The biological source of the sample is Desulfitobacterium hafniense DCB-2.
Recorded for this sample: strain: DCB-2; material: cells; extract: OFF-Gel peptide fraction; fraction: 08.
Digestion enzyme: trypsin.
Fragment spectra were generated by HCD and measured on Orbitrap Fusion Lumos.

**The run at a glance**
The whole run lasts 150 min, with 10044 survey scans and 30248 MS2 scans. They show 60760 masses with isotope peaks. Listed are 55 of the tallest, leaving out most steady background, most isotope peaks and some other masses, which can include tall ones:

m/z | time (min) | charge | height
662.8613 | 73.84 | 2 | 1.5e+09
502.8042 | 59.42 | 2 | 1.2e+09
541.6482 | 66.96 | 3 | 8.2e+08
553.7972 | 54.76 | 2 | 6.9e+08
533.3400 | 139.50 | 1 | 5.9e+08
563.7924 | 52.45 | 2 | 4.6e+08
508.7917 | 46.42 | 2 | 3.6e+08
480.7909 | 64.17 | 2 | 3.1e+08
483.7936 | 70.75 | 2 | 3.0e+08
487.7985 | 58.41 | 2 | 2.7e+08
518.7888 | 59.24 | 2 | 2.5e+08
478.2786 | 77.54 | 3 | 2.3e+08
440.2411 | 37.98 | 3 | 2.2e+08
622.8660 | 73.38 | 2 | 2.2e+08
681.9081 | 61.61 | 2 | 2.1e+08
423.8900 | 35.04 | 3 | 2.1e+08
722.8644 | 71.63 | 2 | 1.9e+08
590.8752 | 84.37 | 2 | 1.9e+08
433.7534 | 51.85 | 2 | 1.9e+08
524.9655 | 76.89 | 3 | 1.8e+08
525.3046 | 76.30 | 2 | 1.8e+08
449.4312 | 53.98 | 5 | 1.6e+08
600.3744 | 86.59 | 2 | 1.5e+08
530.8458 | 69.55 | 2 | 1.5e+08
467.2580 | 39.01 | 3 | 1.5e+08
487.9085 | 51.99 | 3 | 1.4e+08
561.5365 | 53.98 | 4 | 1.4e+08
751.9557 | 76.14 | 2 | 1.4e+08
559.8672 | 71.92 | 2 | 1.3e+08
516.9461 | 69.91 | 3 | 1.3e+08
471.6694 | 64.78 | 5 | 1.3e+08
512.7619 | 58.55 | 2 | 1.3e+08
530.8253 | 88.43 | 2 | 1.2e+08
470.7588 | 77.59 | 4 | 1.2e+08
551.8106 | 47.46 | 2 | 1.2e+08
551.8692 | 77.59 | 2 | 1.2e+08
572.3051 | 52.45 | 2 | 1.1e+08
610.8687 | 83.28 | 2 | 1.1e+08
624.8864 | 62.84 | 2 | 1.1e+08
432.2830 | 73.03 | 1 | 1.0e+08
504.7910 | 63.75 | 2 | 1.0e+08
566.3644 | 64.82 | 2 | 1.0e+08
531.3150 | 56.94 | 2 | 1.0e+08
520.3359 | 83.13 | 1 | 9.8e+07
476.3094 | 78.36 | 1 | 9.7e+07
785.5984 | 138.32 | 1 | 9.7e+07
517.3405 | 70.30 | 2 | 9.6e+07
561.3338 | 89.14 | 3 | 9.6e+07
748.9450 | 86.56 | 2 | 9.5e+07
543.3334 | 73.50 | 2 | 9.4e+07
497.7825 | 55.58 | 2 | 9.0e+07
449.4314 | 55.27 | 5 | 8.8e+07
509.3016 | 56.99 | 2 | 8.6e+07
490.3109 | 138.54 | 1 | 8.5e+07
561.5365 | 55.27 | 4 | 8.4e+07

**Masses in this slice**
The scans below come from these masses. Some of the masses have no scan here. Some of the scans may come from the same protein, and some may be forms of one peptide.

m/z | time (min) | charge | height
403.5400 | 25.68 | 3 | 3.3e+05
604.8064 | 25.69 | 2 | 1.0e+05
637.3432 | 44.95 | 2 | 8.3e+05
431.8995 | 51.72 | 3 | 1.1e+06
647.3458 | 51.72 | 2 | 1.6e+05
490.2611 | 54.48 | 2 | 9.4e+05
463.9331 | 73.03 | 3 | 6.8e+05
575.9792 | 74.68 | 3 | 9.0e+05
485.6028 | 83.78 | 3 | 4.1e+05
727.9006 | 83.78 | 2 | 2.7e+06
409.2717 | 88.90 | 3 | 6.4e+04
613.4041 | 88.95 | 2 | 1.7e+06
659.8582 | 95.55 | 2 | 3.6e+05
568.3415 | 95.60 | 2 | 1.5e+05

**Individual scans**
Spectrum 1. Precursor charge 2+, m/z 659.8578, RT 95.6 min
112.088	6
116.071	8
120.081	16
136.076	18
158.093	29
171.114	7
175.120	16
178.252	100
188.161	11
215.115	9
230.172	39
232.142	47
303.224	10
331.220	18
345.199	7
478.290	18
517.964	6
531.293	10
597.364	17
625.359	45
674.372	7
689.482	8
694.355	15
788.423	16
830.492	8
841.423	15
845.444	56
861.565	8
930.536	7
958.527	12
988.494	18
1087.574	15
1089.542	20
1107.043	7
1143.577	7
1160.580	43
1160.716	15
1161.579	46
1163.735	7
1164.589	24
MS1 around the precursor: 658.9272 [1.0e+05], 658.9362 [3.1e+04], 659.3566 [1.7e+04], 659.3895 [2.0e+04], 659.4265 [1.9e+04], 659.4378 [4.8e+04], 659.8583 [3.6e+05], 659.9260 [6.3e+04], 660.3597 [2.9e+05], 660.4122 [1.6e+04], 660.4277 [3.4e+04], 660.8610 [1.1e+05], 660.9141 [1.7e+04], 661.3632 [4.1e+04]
Sequence: (+229.16)-TFFYGLEGR, confident, 99%
Source protein: UDP-N-acetylmuramoyl-tripeptide--D-alanyl-D-alanine ligase (murF, B8FT60)
Peak identities:
* 175.120 = y1
* 232.142 = y2
* 531.293 = y5
* 694.355 = y6
* 841.423 = y7
* 988.494 = y8
* 331.220 = b1
* 478.290 = b2
* 625.359 = b3
* 788.423 = b4
* 845.444 = b5
* 958.527 = b6
* 1087.574 = b7
* 158.093 = y1-NH3
* 215.115 = y2-NH3
* 303.224 = a1
* 597.364 = a3
* 930.536 = a6
* 171.114 = internal GL
* 112.088 = immonium R-NH3
* 120.081 = immonium F
* 136.076 = immonium Y
* 230.172 = whole tag

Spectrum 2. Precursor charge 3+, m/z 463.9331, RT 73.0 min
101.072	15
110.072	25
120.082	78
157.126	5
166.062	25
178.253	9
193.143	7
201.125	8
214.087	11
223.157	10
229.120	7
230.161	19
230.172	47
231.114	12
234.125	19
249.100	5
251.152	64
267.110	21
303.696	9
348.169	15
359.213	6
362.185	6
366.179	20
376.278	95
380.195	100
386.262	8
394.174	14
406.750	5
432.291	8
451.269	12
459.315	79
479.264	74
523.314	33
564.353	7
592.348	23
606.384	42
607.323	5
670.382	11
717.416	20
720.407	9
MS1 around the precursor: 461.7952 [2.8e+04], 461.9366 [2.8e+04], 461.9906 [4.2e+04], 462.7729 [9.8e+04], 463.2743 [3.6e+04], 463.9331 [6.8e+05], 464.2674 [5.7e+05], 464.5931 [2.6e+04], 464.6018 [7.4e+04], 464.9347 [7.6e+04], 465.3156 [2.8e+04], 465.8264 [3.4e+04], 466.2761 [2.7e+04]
Sequence: IHEVLQFM(+15.99)K(+229.16), confident, 99%
Source protein: Methylenetetrahydrofolate reductase (Dhaf_0077, B8FY41)
Peak identities:
* 376.278 = y1
* 523.314 = y2
* 670.382 = y3
* 251.152 = b2
* 380.195 = b3
* 479.264 = b4
* 592.348 = b5
* 720.407 = b6
* 459.315 = y2-CH4SO
* 606.384 = y3-CH4SO
* 362.185 = b3-H2O
* 223.157 = a2
* 451.269 = a4
* 564.353 = a5
* 201.125 = internal EV-CO
* 229.120 = internal EV
* 249.100 = internal HE-H2O
* 267.110 = internal HE
* 348.169 = internal HEV-H2O
* 366.179 = internal HEV
* 101.072 = immonium Q
* 110.072 = immonium H
* 120.082 = immonium F
* 230.172 = whole tag

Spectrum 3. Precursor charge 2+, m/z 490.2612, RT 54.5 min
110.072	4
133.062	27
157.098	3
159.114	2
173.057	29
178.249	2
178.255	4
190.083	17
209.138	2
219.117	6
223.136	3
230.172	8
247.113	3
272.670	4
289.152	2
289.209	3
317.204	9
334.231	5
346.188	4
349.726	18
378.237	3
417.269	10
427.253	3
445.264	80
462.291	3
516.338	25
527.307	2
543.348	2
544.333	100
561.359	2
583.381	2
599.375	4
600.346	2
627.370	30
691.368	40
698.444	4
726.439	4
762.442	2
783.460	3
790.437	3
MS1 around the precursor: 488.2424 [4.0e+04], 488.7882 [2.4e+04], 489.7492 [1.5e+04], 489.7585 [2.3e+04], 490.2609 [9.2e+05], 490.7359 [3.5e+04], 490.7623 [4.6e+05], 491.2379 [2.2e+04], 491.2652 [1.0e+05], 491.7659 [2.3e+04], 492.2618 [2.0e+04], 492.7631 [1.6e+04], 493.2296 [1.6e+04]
Sequence: (+229.16)-SQVM(+15.99)VGN, confident, 99%
Source protein: Aldehyde oxidase and xanthine dehydrogenase molybdopterin binding (Dhaf_3146, B8G1B6)
Peak identities:
* 133.062 = y1
* 190.083 = y2
* 289.152 = y3
* 317.204 = b1
* 445.264 = b2
* 544.333 = b3
* 691.368 = b4
* 790.437 = b5
* 173.057 = y2-NH3
* 427.253 = b2-H2O
* 527.307 = b3-NH3
* 627.370 = b4-CH4SO
* 726.439 = b5-CH4SO
* 783.460 = b6-CH4SO
* 289.209 = a1
* 417.269 = a2
* 516.338 = a3
* 762.442 = a5
* 157.098 = internal VG
* 219.117 = internal VM(+15.99)-CO
* 247.113 = internal VM(+15.99)
* 230.172 = whole tag

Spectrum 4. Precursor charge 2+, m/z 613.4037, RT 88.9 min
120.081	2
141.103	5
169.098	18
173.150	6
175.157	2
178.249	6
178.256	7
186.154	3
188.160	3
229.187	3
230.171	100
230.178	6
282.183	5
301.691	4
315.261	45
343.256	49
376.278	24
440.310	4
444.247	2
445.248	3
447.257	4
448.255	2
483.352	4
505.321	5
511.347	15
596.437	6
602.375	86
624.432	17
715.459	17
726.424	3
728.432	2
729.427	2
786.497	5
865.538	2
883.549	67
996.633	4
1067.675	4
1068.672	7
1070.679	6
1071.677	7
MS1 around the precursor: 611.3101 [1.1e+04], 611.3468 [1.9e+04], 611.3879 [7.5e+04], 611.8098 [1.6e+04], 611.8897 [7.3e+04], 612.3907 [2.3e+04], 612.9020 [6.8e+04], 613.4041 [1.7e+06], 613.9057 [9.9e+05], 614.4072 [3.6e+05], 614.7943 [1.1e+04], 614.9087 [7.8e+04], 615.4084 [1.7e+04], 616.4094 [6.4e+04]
Sequence: (+229.16)-LPALPEK(+229.16), confident, 99%
Source protein: Aldehyde oxidase and xanthine dehydrogenase molybdopterin binding (Dhaf_3146, B8G1B6)
Peak identities:
* 376.278 = y1
* 505.321 = y2
* 602.375 = y3
* 715.459 = y4
* 786.497 = y5
* 883.549 = y6
* 343.256 = b1
* 440.310 = b2
* 511.347 = b3
* 624.432 = b4
* 865.538 = y6-H2O
* 315.261 = a1
* 483.352 = a3
* 596.437 = a4
* 141.103 = internal PA-CO
* 169.098 = internal PA
* 282.183 = internal PAL
* 230.171 = whole tag

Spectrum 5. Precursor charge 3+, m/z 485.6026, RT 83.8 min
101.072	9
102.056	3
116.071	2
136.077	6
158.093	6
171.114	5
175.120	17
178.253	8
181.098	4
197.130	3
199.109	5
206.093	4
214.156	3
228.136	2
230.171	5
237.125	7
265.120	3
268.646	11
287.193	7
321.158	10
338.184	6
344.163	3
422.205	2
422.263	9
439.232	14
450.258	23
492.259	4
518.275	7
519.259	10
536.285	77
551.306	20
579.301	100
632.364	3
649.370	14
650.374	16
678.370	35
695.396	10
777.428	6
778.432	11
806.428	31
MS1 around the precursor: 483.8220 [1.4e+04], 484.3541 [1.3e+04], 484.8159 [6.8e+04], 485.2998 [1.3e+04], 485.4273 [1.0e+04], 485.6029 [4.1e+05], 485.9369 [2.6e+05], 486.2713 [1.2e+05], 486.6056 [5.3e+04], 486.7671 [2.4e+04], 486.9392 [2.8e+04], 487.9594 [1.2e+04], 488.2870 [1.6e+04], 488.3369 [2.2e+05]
Sequence: (+229.16)-GYEVQIPTYR, confident, 99%
Source protein: Phenylalanine--tRNA ligase beta subunit (pheT, B8G0L9)
Peak identities:
* 175.120 = y1
* 338.184 = y2
* 439.232 = y3
* 536.285 = y4
* 268.646 = y4++
* 649.370 = y5
* 777.428 = y6
* 287.193 = b1
* 450.258 = b2
* 579.301 = b3
* 678.370 = b4
* 806.428 = b5
* 158.093 = y1-NH3
* 321.158 = y2-NH3
* 422.205 = y3-NH3
* 518.275 = y4-H2O
* 519.259 = y4-NH3
* 422.263 = a2
* 551.306 = a3
* 650.374 = a4
* 778.432 = a5
* 171.114 = internal PT-CO
* 181.098 = internal PT-H2O
* 199.109 = internal PT
* 228.136 = internal VQ
* 237.125 = internal TY-CO
* 265.120 = internal TY
* 101.072 = immonium Q
* 102.056 = immonium E
* 136.077 = immonium Y
* 230.171 = whole tag

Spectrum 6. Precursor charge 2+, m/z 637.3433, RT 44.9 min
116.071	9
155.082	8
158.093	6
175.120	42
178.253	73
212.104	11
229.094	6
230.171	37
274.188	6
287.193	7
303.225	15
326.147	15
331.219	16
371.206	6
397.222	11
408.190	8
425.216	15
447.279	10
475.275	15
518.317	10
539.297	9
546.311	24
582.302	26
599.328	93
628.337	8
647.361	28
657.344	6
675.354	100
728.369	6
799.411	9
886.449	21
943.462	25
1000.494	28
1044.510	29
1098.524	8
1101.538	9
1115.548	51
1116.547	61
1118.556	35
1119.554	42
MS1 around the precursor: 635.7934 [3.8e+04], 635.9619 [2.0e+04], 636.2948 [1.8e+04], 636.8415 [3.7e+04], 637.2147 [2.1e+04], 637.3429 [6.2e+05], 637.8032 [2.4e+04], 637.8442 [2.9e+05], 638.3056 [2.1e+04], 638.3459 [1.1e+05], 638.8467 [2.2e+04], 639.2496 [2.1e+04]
Sequence: (+229.16)-TGSAEPGGNVR, confident, 99%
Source protein: Peptidoglycan glycosyltransferase (Dhaf_3845, B8FS73)
Peak identities:
* 175.120 = y1
* 274.188 = y2
* 599.328 = y6
* 728.369 = y7
* 799.411 = y8
* 943.462 = y10
* 331.219 = b1
* 475.275 = b3
* 546.311 = b4
* 675.354 = b5
* 886.449 = b8
* 1000.494 = b9
* 158.093 = y1-NH3
* 371.206 = y3-NH3
* 582.302 = y6-NH3
* 657.344 = b5-H2O
* 303.225 = a1
* 447.279 = a3
* 518.317 = a4
* 647.361 = a5
* 628.337 = precursor-H2O++
* 155.082 = internal PG
* 212.104 = internal PGG
* 229.094 = internal GGN
* 326.147 = internal PGGN
* 425.216 = internal PGGNV
* 230.171 = whole tag

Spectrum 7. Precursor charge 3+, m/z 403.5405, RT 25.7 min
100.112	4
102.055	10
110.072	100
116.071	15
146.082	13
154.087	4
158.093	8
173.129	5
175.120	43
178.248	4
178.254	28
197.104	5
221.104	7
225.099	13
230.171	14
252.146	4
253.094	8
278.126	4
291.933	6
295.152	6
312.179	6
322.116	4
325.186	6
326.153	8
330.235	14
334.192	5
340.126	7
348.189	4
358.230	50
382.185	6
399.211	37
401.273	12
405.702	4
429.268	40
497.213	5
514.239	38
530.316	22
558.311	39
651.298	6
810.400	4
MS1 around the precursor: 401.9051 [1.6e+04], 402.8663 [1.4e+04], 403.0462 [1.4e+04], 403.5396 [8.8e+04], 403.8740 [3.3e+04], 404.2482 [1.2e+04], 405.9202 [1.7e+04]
Sequence: (+229.16)-QAEHDSHR, confident, 99%
Source protein: UDP-N-acetylmuramoyl-tripeptide--D-alanyl-D-alanine ligase (murF, B8FT60)
Peak identities:
* 175.120 = y1
* 312.179 = y2
* 399.211 = y3
* 514.239 = y4
* 651.298 = y5
* 326.153 = y5++
* 358.230 = b1
* 429.268 = b2
* 558.311 = b3
* 348.189 = b4++
* 810.400 = b5
* 405.702 = b5++
* 158.093 = y1-NH3
* 295.152 = y2-NH3
* 382.185 = y3-NH3
* 497.213 = y4-NH3
* 330.235 = a1
* 401.273 = a2
* 530.316 = a3
* 197.104 = internal SH-CO
* 225.099 = internal SH
* 253.094 = internal HD
* 322.116 = internal HDS-H2O
* 340.126 = internal HDS
* 102.055 = immonium E
* 110.072 = immonium H
* 230.171 = whole tag

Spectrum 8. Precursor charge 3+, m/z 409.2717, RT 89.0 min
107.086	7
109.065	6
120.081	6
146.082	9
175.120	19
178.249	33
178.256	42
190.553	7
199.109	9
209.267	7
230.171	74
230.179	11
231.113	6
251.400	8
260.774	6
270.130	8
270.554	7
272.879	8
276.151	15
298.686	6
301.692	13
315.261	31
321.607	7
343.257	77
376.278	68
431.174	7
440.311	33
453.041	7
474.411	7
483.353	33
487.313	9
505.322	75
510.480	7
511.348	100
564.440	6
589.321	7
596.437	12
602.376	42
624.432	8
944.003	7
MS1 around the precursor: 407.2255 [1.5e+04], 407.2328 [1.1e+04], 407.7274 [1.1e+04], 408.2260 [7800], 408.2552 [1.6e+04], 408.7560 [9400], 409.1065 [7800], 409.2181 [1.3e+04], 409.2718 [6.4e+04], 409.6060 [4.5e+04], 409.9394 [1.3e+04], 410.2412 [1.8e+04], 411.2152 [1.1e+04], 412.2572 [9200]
The same neutral mass as scan 4, in a different charge state and at about the same time. The peaks in common include scan 4's b1, b2, b3, b4, y1, y2 and y3.
Sequence: (+229.16)-LPALPEK(+229.16), confident, 98%
Source protein: Aldehyde oxidase and xanthine dehydrogenase molybdopterin binding (Dhaf_3146, B8G1B6)
Peak identities:
* 376.278 = y1
* 505.322 = y2
* 602.376 = y3
* 301.692 = y3++
* 343.257 = b1
* 440.311 = b2
* 511.348 = b3
* 624.432 = b4
* 487.313 = y2-H2O
* 315.261 = a1
* 483.353 = a3
* 596.437 = a4
* 230.171 = whole tag

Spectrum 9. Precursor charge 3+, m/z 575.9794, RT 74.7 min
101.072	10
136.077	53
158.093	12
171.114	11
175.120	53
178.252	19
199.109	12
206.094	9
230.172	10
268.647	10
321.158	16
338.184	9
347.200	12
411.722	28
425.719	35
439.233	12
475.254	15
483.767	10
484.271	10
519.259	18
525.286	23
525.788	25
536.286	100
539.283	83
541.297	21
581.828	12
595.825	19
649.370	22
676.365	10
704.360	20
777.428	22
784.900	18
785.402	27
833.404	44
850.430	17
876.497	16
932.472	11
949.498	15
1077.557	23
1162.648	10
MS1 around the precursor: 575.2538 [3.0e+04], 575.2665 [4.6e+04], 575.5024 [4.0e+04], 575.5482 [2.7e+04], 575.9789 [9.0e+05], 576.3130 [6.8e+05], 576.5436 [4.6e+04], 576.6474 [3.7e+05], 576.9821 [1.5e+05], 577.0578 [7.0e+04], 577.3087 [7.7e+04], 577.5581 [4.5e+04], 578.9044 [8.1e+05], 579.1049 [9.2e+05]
Compared with scan 5, this peptide measures about 271.13 Da heavier. Recurring here: scan 5's y1, y2, y3, y4, y4++, y5 and y6. Moved by the same mass: scan 5's b3 to 850.430 (b5 here), b4 to 949.498 (b6 here), b5 to 1077.557 (b7 here).
Sequence: (+229.16)-DRGYEVQIPTYR, confident, 99%
Source protein: Phenylalanine--tRNA ligase beta subunit (pheT, B8G0L9)
Peak identities:
* 175.120 = y1
* 338.184 = y2
* 439.233 = y3
* 536.286 = y4
* 268.647 = y4++
* 649.370 = y5
* 777.428 = y6
* 876.497 = y7
* 850.430 = b5
* 425.719 = b5++
* 949.498 = b6
* 475.254 = b6++
* 1077.557 = b7
* 539.283 = b7++
* 595.825 = b8++
* 158.093 = y1-NH3
* 321.158 = y2-NH3
* 519.259 = y4-NH3
* 484.271 = b2-NH3
* 541.297 = b3-NH3
* 704.360 = b4-NH3
* 833.404 = b5-NH3
* 932.472 = b6-NH3
* 171.114 = internal PT-CO
* 199.109 = internal PT
* 101.072 = immonium Q
* 136.077 = immonium Y
* 230.172 = whole tag

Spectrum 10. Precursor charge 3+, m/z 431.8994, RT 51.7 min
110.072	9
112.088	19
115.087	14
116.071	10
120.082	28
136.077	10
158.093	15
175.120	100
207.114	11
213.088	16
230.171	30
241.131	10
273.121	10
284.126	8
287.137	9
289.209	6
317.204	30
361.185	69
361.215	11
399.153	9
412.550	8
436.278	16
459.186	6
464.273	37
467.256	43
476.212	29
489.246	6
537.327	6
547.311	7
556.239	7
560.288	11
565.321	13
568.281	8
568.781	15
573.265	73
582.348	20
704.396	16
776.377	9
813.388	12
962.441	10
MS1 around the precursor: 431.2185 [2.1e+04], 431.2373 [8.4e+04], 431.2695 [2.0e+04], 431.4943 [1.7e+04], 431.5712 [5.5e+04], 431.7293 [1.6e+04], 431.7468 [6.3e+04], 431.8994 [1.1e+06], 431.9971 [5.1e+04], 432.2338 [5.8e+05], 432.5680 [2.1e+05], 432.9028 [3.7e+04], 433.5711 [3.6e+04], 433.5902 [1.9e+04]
Sequence: (+229.16)-SFTRPDADR, confident, 99%
Source protein: Phenylalanine--tRNA ligase beta subunit (pheT, B8G0L9)
Peak identities:
* 175.120 = y1
* 361.185 = y3
* 476.212 = y4
* 573.265 = y5
* 287.137 = y5++
* 489.246 = y8++
* 317.204 = b1
* 464.273 = b2
* 565.321 = b3
* 361.215 = b4++
* 467.256 = b6++
* 560.288 = b8++
* 158.093 = y1-NH3
* 273.121 = y2-NH3
* 459.186 = y4-NH3
* 556.239 = y5-NH3
* 813.388 = y7-NH3
* 547.311 = b3-H2O
* 704.396 = b4-NH3
* 289.209 = a1
* 436.278 = a2
* 537.327 = a3
* 213.088 = internal PD
* 284.126 = internal PDA
* 399.153 = internal PDAD
* 112.088 = immonium R-NH3
* 120.082 = immonium F
* 230.171 = whole tag

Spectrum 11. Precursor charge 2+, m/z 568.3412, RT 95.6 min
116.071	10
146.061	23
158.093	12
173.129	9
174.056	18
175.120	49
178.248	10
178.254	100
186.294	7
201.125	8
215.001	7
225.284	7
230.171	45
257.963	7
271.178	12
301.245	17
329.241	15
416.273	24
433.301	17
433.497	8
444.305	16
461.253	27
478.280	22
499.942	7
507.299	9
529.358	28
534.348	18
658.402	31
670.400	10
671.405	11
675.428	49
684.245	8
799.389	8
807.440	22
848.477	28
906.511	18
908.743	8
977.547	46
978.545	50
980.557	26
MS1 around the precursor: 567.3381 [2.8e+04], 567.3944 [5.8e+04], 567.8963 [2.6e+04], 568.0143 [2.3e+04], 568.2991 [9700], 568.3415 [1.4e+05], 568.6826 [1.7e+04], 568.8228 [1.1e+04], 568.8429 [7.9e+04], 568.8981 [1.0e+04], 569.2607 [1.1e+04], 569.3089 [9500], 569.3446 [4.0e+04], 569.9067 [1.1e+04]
Sequence: (+229.16)-VSLEW(+3.99)LR, probable, 90%
Source protein: Phenylalanine--tRNA ligase beta subunit (pheT, B8G0L9)
Peak identities:
* 175.120 = y1
* 478.280 = y3
* 807.440 = y6
* 329.241 = b1
* 416.273 = b2
* 529.358 = b3
* 658.402 = b4
* 848.477 = b5
* 158.093 = y1-NH3
* 271.178 = y2-NH3
* 461.253 = y3-NH3
* 301.245 = a1
* 230.171 = whole tag

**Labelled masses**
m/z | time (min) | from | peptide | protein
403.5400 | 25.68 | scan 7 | (+229.16)-QAEHDSHR | murF
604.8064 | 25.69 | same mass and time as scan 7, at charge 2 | (+229.16)-QAEHDSHR | murF
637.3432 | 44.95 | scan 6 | (+229.16)-TGSAEPGGNVR | Peptidoglycan glycosyltransferase (B8FS73)
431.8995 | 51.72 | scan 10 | (+229.16)-SFTRPDADR | pheT
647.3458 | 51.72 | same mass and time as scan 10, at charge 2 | (+229.16)-SFTRPDADR | pheT
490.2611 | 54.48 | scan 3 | (+229.16)-SQVM(+15.99)VGN | Aldehyde oxidase and xanthine dehydrogenase molybdopterin binding (B8G1B6)
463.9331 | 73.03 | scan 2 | IHEVLQFM(+15.99)K(+229.16) | Methylenetetrahydrofolate reductase (B8FY41)
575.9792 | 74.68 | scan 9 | (+229.16)-DRGYEVQIPTYR | pheT
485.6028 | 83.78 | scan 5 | (+229.16)-GYEVQIPTYR | pheT
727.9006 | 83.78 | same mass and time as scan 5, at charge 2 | (+229.16)-GYEVQIPTYR | pheT
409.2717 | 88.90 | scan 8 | (+229.16)-LPALPEK(+229.16) | Aldehyde oxidase and xanthine dehydrogenase molybdopterin binding (B8G1B6)
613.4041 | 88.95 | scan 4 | (+229.16)-LPALPEK(+229.16) | Aldehyde oxidase and xanthine dehydrogenase molybdopterin binding (B8G1B6)
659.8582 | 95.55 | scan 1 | (+229.16)-TFFYGLEGR | murF
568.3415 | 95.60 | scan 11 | (+229.16)-VSLEW(+3.99)LR | pheT

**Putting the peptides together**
- Scans 1 and 7: 2 peptides of UDP-N-acetylmuramoyl-tripeptide--D-alanyl-D-alanine ligase (murF, B8FT60). These scans cover residues 235-251 of its 482 residues.
- Scans 3, 4 and 8: 2 peptides of Aldehyde oxidase and xanthine dehydrogenase molybdopterin binding (Dhaf_3146, B8G1B6). These scans cover residues 700-706 and 895-901 of its 910 residues.
- Scans 5, 9, 10 and 11: 4 peptides of Phenylalanine--tRNA ligase beta subunit (pheT, B8G0L9). These scans cover residues 3-9, 447-458 and 520-528 of its 801 residues.